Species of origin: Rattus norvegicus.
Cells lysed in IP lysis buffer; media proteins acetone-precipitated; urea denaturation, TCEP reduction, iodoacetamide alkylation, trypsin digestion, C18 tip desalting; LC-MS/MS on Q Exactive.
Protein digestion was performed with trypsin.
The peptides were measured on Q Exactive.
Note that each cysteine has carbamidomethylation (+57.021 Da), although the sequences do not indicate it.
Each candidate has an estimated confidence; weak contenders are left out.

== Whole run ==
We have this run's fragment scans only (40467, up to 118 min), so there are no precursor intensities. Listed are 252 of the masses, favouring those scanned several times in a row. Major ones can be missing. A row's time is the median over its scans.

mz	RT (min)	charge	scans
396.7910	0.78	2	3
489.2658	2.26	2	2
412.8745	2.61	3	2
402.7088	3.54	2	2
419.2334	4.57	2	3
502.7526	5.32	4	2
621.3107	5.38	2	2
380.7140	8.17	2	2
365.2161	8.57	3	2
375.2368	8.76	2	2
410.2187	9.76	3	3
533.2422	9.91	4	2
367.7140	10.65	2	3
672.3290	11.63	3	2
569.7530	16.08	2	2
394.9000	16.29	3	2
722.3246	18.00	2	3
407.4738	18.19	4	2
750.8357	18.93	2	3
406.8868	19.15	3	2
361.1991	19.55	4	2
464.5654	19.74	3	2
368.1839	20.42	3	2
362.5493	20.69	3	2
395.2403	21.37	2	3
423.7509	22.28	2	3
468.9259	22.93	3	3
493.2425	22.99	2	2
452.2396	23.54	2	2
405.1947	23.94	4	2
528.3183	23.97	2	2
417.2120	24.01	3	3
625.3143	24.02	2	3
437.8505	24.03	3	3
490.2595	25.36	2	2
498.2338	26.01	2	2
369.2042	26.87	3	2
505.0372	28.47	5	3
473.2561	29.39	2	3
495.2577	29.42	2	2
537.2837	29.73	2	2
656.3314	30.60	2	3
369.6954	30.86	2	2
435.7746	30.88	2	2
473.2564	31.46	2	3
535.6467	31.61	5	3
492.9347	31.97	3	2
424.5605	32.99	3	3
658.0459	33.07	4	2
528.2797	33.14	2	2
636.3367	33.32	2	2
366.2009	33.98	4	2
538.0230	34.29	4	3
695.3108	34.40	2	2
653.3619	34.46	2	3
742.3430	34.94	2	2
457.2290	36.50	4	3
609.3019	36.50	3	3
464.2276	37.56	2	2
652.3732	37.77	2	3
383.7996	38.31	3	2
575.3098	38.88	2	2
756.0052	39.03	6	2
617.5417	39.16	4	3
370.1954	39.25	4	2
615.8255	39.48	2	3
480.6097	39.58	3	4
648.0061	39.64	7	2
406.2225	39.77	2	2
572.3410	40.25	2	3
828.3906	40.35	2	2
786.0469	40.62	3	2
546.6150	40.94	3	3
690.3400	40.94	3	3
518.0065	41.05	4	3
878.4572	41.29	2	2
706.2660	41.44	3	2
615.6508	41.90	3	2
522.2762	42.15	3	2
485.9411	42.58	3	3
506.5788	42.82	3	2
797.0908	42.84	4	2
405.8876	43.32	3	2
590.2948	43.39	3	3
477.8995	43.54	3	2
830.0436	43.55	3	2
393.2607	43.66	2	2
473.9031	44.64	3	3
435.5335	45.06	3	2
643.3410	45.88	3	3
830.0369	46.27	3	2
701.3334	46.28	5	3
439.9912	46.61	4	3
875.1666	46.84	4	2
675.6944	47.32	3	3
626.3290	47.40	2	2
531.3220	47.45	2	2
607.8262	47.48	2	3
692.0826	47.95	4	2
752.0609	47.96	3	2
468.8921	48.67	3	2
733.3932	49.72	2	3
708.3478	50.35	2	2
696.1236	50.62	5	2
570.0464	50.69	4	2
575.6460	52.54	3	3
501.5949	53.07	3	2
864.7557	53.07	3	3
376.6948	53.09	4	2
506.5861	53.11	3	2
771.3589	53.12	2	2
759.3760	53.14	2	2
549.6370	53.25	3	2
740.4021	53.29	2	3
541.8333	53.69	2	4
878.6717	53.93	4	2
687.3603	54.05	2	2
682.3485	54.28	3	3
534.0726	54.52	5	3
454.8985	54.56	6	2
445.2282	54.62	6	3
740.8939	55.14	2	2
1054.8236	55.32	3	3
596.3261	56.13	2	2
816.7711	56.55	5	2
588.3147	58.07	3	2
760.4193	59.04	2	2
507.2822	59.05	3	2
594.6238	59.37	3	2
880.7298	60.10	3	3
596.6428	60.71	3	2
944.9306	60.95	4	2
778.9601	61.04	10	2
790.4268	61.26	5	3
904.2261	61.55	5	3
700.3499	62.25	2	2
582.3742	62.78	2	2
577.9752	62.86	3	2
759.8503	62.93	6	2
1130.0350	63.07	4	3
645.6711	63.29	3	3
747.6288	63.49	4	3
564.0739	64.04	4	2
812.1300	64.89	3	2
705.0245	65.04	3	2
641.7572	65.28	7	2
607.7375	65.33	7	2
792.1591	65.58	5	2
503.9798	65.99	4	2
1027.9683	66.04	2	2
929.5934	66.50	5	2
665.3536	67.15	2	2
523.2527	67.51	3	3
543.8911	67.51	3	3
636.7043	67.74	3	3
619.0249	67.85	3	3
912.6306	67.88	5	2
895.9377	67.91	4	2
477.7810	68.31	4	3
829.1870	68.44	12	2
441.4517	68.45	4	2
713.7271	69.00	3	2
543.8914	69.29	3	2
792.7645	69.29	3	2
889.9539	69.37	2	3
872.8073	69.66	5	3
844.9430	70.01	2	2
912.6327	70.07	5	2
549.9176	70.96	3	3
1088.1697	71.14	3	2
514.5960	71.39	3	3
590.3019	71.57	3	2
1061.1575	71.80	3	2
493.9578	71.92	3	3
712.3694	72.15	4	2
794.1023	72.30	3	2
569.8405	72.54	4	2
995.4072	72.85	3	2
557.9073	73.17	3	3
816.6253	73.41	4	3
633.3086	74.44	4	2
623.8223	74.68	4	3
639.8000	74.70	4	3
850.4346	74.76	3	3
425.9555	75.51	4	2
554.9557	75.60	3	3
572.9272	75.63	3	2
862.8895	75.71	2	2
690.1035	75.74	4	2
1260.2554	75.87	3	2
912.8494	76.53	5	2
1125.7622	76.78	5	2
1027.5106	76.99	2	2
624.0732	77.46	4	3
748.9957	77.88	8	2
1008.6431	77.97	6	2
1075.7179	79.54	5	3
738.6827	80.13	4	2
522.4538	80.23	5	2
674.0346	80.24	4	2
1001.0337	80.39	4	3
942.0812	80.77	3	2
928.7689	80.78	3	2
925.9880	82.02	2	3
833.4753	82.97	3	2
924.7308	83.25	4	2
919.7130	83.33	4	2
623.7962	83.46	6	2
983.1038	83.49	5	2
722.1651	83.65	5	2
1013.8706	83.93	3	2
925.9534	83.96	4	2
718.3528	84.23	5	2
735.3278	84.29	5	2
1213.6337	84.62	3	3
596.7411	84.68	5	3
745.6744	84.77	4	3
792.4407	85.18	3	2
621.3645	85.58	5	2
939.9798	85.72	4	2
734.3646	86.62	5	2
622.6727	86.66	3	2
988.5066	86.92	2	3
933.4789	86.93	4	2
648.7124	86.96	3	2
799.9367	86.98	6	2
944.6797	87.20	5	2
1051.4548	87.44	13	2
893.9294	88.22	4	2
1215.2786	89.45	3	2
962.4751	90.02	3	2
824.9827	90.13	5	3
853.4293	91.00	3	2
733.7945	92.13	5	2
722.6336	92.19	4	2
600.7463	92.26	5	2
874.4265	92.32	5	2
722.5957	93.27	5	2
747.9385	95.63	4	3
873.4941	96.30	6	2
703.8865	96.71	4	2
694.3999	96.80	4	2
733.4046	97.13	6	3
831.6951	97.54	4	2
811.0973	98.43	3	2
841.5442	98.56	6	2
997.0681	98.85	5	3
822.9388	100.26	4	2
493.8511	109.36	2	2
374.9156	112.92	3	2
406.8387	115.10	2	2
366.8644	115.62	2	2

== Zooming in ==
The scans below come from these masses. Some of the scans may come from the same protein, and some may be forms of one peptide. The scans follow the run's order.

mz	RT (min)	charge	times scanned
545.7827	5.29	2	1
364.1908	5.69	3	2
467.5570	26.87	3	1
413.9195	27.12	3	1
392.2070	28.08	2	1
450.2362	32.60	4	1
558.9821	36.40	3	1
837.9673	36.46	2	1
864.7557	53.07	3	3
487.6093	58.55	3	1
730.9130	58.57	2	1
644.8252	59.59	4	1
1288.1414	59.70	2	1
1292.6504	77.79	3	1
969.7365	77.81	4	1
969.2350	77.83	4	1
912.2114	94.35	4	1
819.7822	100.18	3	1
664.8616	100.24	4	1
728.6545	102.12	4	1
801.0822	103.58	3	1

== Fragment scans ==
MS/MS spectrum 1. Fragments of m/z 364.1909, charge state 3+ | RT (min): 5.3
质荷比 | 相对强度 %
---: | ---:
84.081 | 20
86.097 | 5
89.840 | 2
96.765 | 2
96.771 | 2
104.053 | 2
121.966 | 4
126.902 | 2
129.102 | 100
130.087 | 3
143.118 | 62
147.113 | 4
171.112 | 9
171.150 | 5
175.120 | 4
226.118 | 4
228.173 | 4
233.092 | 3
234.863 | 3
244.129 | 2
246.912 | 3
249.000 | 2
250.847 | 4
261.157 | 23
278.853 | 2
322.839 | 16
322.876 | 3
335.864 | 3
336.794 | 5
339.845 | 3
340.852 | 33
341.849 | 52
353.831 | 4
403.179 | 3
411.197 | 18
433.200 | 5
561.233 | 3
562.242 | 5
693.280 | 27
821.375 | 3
ID: AVVKMEGDNK (prob. 99%)
Ions assigned:
  84.081 imm K-17
  104.053 imm M
  129.102 y1-18
  130.087 y1-17
  143.118 a2
  147.113 y1
  171.112 b2
  244.129 y2-17
  261.157 y2
  411.197 y7^2
  433.200 y4
  562.242 y5
  693.280 y6
  821.375 y7

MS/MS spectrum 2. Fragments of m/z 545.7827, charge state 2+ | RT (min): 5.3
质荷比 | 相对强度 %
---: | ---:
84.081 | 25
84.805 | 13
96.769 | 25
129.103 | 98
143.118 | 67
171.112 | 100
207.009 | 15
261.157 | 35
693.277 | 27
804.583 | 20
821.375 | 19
The same neutral mass as scan 1, in a different charge state and at about the same time. Shared peaks include that scan's b2, y2, y6 and y7.
ID: AVVKMEGDNK (prob. 90%)
Ions assigned:
  84.081 imm K-17
  129.103 y1-18
  143.118 a2
  171.112 b2
  261.157 y2
  693.277 y6
  821.375 y7

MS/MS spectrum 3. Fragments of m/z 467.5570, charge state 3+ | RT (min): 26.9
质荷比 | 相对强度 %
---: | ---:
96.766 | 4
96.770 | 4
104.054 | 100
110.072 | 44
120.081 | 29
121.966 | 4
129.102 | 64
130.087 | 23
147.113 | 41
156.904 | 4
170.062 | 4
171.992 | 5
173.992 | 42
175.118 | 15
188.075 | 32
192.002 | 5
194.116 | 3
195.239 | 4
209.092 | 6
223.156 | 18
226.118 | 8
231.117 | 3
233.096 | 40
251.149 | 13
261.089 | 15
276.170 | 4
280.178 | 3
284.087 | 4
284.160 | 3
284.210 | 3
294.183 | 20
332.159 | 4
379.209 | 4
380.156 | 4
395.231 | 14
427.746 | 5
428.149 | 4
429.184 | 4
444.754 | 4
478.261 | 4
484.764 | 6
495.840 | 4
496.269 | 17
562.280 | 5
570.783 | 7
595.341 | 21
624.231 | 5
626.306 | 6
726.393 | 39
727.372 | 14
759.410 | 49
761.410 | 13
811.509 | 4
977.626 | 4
ID: MEGDNKMVTTFK (prob. 99%)
Ions assigned:
  104.054 imm M
  120.081 imm F
  129.102 y1-18
  130.087 y1-17
  147.113 y1
  231.117 internal MV
  233.096 a2
  261.089 b2
  276.170 y2-18
  294.183 y2
  395.231 y3
  427.746 y7^2
  478.261 y4-18
  484.764 y8^2
  496.269 y4
  562.280 y10-17^2
  570.783 y10^2
  595.341 y5
  626.306 y11-18^2
  726.393 y6

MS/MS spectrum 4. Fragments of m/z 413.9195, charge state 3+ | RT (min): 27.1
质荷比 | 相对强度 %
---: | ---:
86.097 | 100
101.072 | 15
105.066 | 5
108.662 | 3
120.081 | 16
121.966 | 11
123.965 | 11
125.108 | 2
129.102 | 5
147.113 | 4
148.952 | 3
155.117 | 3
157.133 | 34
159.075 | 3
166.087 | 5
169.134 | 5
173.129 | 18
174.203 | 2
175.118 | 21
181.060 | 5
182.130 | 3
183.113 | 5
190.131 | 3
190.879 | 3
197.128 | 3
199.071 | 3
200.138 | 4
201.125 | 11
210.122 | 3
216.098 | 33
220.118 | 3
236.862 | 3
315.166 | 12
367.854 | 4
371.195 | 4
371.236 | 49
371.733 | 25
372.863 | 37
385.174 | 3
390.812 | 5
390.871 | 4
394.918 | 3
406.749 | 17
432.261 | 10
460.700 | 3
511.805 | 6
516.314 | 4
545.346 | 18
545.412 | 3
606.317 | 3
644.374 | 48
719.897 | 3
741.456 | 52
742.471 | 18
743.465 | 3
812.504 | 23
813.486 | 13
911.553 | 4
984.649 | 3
ID: LSQVAPVLKER (prob. 99%)
Ions assigned:
  86.097 imm L/I
  101.072 imm Q
  169.134 internal PV-28
  173.129 a2
  175.118 y1
  183.113 b2-18
  197.128 internal PV
  201.125 b2
  216.098 internal SQ
  315.166 internal SQV
  371.236 y6^2
  406.749 y7^2
  432.261 y3
  511.805 y9-17^2
  545.346 y4
  741.456 y6
  812.504 y7
  911.553 y8

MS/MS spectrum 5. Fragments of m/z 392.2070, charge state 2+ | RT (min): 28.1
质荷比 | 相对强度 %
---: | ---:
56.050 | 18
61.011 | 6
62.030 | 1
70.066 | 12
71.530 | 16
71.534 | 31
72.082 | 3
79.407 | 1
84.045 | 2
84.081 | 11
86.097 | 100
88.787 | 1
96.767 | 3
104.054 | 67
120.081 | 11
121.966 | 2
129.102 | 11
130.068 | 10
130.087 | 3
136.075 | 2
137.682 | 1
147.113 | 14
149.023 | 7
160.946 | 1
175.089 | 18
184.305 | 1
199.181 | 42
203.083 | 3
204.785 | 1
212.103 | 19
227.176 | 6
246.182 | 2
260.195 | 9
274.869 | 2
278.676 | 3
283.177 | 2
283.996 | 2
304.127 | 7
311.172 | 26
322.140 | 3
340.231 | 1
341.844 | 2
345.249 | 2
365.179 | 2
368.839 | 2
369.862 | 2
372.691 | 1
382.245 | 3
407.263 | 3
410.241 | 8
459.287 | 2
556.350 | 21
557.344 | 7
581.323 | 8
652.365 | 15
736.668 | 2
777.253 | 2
ID: MASSFLK (prob. 99%)
Ions assigned:
  84.081 imm K-17
  86.097 imm L/I
  104.054 imm M
  120.081 imm F
  129.102 y1-18
  130.087 y1-17
  147.113 y1
  175.089 a2
  203.083 b2
  260.195 y2
  304.127 internal SSF-18
  322.140 internal SSF
  407.263 y3
  581.323 y5
  652.365 y6

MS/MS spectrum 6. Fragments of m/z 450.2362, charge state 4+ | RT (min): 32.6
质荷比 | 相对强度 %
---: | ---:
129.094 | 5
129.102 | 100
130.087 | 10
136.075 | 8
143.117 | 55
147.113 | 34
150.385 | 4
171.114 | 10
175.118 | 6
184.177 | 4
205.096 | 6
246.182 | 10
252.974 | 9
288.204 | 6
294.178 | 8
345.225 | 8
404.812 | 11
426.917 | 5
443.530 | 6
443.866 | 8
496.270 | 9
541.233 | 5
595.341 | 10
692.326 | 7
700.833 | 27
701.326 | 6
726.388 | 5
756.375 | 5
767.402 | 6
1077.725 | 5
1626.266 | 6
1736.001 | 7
Relative to scan 3, the neutral mass is about 397.27 Da heavier. Recurring here: that scan's y1, y2, y4, y5 and y6.
ID: AVVKMEGDNKMVTTFK (prob. 90%)
Ions assigned:
  129.102 y1-18
  130.087 y1-17
  143.117 a2
  147.113 y1
  171.114 b2
  294.178 y2
  496.270 y4
  595.341 y5
  692.326 y12-17^2
  700.833 y12^2
  726.388 y6
  756.375 y13-17^2

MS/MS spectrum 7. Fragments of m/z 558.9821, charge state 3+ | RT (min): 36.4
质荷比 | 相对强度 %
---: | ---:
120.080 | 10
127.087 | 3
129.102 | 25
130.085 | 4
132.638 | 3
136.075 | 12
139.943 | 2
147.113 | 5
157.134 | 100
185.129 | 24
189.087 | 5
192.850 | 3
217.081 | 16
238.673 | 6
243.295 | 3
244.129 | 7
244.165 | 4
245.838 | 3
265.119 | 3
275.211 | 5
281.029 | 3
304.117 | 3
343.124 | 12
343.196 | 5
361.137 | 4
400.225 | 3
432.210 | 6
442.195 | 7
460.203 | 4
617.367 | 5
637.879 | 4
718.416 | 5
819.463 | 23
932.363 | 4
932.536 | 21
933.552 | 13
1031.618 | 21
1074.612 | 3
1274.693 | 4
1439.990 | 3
ID: AISESGVVLTTNLDKK (prob. 99%)
Ions assigned:
  129.102 y1-18
  130.085 y1-17
  147.113 y1
  157.134 a2
  185.129 b2
  244.129 internal DK
  244.165 a3
  275.211 y2
  304.117 internal SES
  361.137 internal SESG
  617.367 y5
  637.879 y12^2
  718.416 y6
  819.463 y7
  932.536 y8
  1031.618 y9

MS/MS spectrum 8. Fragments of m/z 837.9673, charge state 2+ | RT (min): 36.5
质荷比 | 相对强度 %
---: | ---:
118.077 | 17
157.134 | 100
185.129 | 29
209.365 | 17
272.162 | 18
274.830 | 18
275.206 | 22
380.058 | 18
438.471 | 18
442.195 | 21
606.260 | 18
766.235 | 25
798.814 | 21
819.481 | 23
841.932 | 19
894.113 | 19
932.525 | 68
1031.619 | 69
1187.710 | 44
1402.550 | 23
The same neutral mass as scan 7, at another charge and at about the same time. The peaks in common include that scan's b2, y2, y8 and y9.
ID: AISESGVVLTTNLDKK (prob. 90%)
Ions assigned:
  157.134 a2
  185.129 b2
  272.162 b3
  275.206 y2
  932.525 y8
  1031.619 y9
  1187.710 y11

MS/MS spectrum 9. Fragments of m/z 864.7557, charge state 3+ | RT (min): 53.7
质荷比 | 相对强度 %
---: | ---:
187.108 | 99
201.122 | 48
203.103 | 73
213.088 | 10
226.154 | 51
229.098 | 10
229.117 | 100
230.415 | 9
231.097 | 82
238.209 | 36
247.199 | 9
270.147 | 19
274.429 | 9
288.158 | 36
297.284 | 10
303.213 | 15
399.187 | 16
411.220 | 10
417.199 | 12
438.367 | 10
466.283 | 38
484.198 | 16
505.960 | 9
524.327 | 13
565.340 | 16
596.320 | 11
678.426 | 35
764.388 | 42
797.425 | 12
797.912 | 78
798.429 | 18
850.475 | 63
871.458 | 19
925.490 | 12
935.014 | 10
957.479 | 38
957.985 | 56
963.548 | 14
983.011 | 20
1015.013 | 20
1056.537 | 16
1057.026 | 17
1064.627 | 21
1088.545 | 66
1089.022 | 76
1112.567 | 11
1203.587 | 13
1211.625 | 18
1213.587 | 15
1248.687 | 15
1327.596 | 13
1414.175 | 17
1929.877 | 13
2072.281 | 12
ID: SVTEFN[+0.9840]GDTITNTM[+15.9949]TLGDIVYKR (prob. 95%)
Ions assigned:
  187.108 b2
  270.147 b3-18
  288.158 b3
  303.213 y2
  399.187 b4-18
  417.199 b4
  466.283 y3
  565.340 y4
  678.426 y5
  764.388 y13^2
  850.475 y7
  871.458 y15^2
  925.490 y17-64^2
  957.479 y17^2
  957.985 y17^2 iso1
  963.548 y8
  1015.013 y18^2
  1056.537 y19-64^2
  1064.627 y9
  1088.545 y19^2
  1203.587 y21^2
  1211.625 y10
  1248.687 y11-64

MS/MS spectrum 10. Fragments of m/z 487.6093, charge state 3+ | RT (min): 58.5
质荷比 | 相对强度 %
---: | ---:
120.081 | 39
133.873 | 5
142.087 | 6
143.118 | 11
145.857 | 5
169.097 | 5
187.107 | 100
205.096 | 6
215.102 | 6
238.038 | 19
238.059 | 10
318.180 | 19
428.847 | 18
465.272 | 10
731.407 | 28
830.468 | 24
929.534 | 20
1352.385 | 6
ID: DVFGIVVDEAIRK (prob. 90%)
Ions assigned:
  120.081 imm F
  187.107 a2
  205.096 internal FG
  215.102 b2
  318.180 internal FGI
  465.272 y8^2
  731.407 y6
  830.468 y7
  929.534 y8

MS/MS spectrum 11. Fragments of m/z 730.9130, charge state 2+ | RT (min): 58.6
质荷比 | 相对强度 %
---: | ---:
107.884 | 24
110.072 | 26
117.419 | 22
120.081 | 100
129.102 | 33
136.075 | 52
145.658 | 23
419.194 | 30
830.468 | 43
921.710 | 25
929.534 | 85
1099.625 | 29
ID: DVFGIVVDEAIRK (prob. 90%)
Ions assigned:
  120.081 imm F
  129.102 y1-18
  419.194 b4
  830.468 y7
  929.534 y8
  1099.625 y10

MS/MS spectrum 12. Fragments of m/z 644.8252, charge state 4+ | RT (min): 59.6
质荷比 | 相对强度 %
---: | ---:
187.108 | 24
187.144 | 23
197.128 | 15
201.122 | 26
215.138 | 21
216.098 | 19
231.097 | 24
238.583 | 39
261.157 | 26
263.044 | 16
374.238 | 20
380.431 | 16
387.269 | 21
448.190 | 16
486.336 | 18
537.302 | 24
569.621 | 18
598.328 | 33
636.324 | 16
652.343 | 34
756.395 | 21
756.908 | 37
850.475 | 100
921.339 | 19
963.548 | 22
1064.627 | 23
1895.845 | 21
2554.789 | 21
ID: SVTEFNGDTITNTMTLGDIVYKR with an M+1 precursor (prob. 85%); else something unlisted (prob. 15%)
Ions assigned:
  187.108 b2
  598.328 y10^2
  756.395 y13^2
  850.475 y7
  963.548 y8

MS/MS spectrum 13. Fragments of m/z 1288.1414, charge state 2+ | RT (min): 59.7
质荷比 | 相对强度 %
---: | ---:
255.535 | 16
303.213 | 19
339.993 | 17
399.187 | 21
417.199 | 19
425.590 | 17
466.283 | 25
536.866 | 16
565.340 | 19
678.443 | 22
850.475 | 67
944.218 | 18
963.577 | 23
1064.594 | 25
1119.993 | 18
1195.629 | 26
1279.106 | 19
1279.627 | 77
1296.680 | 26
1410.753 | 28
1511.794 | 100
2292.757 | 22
Against scan 9, this peptide measures about 16.98 Da lighter. The peaks in common include that scan's b4, y2, y3, y4 and y7.
ID: SVTEFNGDTITNTMTLGDIVYKR (prob. 99%)
Ions assigned:
  303.213 y2
  399.187 b4-18
  417.199 b4
  466.283 y3
  565.340 y4
  678.443 y5
  850.475 y7
  963.577 y8
  1064.594 y9
  1195.629 y10
  1279.627 prec-17^2
  1296.680 y11
  1410.753 y12
  1511.794 y13

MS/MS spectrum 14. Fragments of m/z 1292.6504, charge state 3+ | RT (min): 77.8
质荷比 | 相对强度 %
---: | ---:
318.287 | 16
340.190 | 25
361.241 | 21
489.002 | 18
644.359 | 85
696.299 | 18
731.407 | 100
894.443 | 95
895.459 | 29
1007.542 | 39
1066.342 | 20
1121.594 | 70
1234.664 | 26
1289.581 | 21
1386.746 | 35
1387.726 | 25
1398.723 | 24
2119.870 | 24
ID: LLADMLSTGKENIPLEFSEDCLYLNIYSPADLTK with an M+2 precursor (prob. 60%); else something unlisted (prob. 40%)
Ions assigned:
  361.241 y3
  644.359 y6
  731.407 y7
  894.443 y8
  1007.542 y9
  1121.594 y10
  1234.664 y11
  1386.746 b13

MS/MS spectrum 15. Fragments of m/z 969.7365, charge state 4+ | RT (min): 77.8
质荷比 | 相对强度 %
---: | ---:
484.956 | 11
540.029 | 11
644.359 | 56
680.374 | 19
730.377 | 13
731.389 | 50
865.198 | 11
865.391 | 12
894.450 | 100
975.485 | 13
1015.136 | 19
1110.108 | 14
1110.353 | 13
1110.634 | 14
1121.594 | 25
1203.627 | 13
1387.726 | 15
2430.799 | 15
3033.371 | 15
ID: LLADMLSTGKENIPLEFSEDCLYLNIYSPADLTK with an M+2 precursor (prob. 30%); else LLADMLSTGKEN[+0.9840]IPLEFSEDCLYLNIYSPADLTK with an M+1 precursor (prob. 30%); else something unlisted (prob. 40%)
Ions assigned, assuming the first:
  644.359 y6
  731.389 y7
  894.450 y8
  1121.594 y10

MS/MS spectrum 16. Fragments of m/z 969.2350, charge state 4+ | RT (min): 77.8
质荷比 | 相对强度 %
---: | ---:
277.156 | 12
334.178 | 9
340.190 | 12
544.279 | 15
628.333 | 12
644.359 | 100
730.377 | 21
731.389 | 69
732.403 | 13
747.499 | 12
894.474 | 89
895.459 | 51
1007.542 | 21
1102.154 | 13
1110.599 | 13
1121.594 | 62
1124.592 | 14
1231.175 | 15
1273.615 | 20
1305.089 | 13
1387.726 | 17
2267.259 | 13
ID: LLADMLSTGKENIPLEFSEDCLYLNIYSPADLTK (prob. 60%); else something unlisted (prob. 40%)
Ions assigned:
  277.156 internal LY
  544.279 b5
  628.333 b12-18^2
  644.359 y6
  731.389 y7
  894.474 y8
  1007.542 y9
  1121.594 y10

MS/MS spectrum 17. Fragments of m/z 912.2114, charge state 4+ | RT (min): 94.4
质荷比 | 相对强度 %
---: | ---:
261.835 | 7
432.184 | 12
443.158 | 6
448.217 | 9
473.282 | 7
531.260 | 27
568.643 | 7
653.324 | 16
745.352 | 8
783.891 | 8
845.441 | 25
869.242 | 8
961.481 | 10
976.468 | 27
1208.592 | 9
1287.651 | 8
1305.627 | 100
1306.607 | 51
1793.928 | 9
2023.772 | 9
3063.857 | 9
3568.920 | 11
ID: SFNTVPYIVGFNKQEFGWIIPTMMGNLLSEGR (prob. 60%); else something unlisted (prob. 40%)
Ions assigned:
  432.184 b4-18
  448.217 y4
  531.260 b5-18
  653.324 y12^2
  845.441 y8
  961.481 y17^2
  1208.592 y11
  1305.627 y12

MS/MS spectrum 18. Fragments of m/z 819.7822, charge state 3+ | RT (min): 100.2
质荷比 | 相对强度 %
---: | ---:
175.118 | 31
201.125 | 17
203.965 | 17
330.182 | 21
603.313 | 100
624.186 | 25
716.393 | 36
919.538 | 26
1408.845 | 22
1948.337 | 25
ID: MVVANPILVQADIDFLLGELER with an M+2 precursor (prob. 60%); else something unlisted (prob. 40%)
Ions assigned:
  175.118 y1
  330.182 b3
  603.313 y5
  716.393 y6
  919.538 b9-18

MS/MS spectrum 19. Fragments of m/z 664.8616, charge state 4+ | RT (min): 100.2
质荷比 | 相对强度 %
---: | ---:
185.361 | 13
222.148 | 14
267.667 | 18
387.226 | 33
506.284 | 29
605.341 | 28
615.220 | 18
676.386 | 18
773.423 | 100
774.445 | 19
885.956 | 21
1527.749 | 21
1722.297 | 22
ID: KKELLLDMFSDVFFGIPAVLMSR (prob. 60%); else something unlisted (prob. 40%)
Ions assigned:
  387.226 y7^2
  506.284 y4
  605.341 y5
  676.386 y6
  773.423 y7
  885.956 b15^2

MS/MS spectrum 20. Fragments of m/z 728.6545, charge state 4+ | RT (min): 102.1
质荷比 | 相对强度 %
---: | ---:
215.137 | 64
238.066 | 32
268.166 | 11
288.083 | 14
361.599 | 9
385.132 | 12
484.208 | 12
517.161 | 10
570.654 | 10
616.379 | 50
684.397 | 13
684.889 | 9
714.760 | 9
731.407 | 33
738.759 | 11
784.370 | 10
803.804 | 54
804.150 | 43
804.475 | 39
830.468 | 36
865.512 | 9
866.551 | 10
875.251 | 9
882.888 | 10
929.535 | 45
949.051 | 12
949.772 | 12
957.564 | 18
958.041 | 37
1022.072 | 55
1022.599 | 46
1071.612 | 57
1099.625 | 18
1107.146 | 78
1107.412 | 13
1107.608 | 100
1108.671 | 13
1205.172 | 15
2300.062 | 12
ID: TLDGDPVAVEALLRDVFGIVVDEAIRK with an M+1 precursor (prob. 90%)
Ions assigned:
  215.137 b2
  268.166 internal PVA
  288.083 internal DGD
  484.208 b5-18
  616.379 y5
  714.760 y19^3
  731.407 y6
  803.804 y22^3
  830.468 y7
  865.512 y15^2
  929.535 y8
  949.051 y17-17^2
  957.564 y17^2
  1022.072 y18^2
  1071.612 y19^2
  1099.625 y10
  1107.146 y20^2

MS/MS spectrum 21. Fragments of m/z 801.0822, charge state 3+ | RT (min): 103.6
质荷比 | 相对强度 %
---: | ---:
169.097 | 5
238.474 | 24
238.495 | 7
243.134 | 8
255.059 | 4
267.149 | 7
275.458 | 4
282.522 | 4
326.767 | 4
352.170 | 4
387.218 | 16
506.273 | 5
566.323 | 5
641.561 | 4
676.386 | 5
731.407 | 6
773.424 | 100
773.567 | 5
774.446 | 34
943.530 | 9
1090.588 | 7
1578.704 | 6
ID: ELLLDMFSDVFFGIPAVLMSR with an M+1 precursor (prob. 90%)
Ions assigned:
  169.097 internal PA
  243.134 b2
  387.218 y7^2
  506.273 y4
  566.323 b5-18
  676.386 y6
  773.424 y7
  943.530 y9
  1090.588 y10

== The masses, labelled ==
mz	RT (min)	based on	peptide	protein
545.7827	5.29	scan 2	AVVKMEGDNK	Fabp1
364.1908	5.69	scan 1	AVVKMEGDNK	Fabp1
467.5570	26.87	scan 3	MEGDNKMVTTFK	Fabp1
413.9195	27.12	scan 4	LSQVAPVLKER	Csad
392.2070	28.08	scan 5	MASSFLK	Ces1c
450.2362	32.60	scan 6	AVVKMEGDNKMVTTFK	Fabp1
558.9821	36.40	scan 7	AISESGVVLTTNLDKK	Ces1c
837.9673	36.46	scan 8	AISESGVVLTTNLDKK	Ces1c
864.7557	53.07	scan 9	SVTEFN[+0.9840]GDTITNTM[+15.9949]TLGDIVYKR	Fabp1
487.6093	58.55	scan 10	DVFGIVVDEAIRK	Csad
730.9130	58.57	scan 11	DVFGIVVDEAIRK	Csad
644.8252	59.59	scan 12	SVTEFNGDTITNTMTLGDIVYKR with an M+1 precursor	Fabp1
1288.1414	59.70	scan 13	SVTEFNGDTITNTMTLGDIVYKR	Fabp1
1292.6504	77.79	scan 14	LLADMLSTGKENIPLEFSEDCLYLNIYSPADLTK with an M+2 precursor (uncertain)	a variant or close relative of Ces1c, if the peptide is right
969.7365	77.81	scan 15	LLADMLSTGKENIPLEFSEDCLYLNIYSPADLTK with an M+2 precursor (only a guess)	a variant or close relative of Ces1c, if the peptide is right
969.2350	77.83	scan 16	LLADMLSTGKENIPLEFSEDCLYLNIYSPADLTK (uncertain)	a variant or close relative of Ces1c, if the peptide is right
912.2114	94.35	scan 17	SFNTVPYIVGFNKQEFGWIIPTMMGNLLSEGR (uncertain)	Ces1c, if the peptide is right
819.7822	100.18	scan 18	MVVANPILVQADIDFLLGELER with an M+2 precursor (uncertain)	Csad, if the peptide is right
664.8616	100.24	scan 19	KKELLLDMFSDVFFGIPAVLMSR (uncertain)	Ces1c, if the peptide is right
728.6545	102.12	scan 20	TLDGDPVAVEALLRDVFGIVVDEAIRK with an M+1 precursor	Csad
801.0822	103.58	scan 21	ELLLDMFSDVFFGIPAVLMSR with an M+1 precursor	Ces1c

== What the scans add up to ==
- Scans 1, 2, 3, 6, 9, 12 and 13: 4 peptides of Fatty acid-binding protein, liver (Fabp1, P02692). These scans cover residues 81-96 and 100-122 of its 127 residues.
- Scans 4, 10, 11 and 20: 3 peptides of Cysteine sulfinic acid decarboxylase (Csad, Q64611). These scans cover residues 9-35 and 434-444 of its 493 residues. Scan 18 may belong here too.
- Scans 5, 7, 8 and 21: 3 peptides of Carboxylesterase 1C (Ces1c, P10959). These scans cover residues 243-258, 362-368 and 400-420 of its 549 residues. Scans 14, 15, 16, 17 and 19 may belong here too.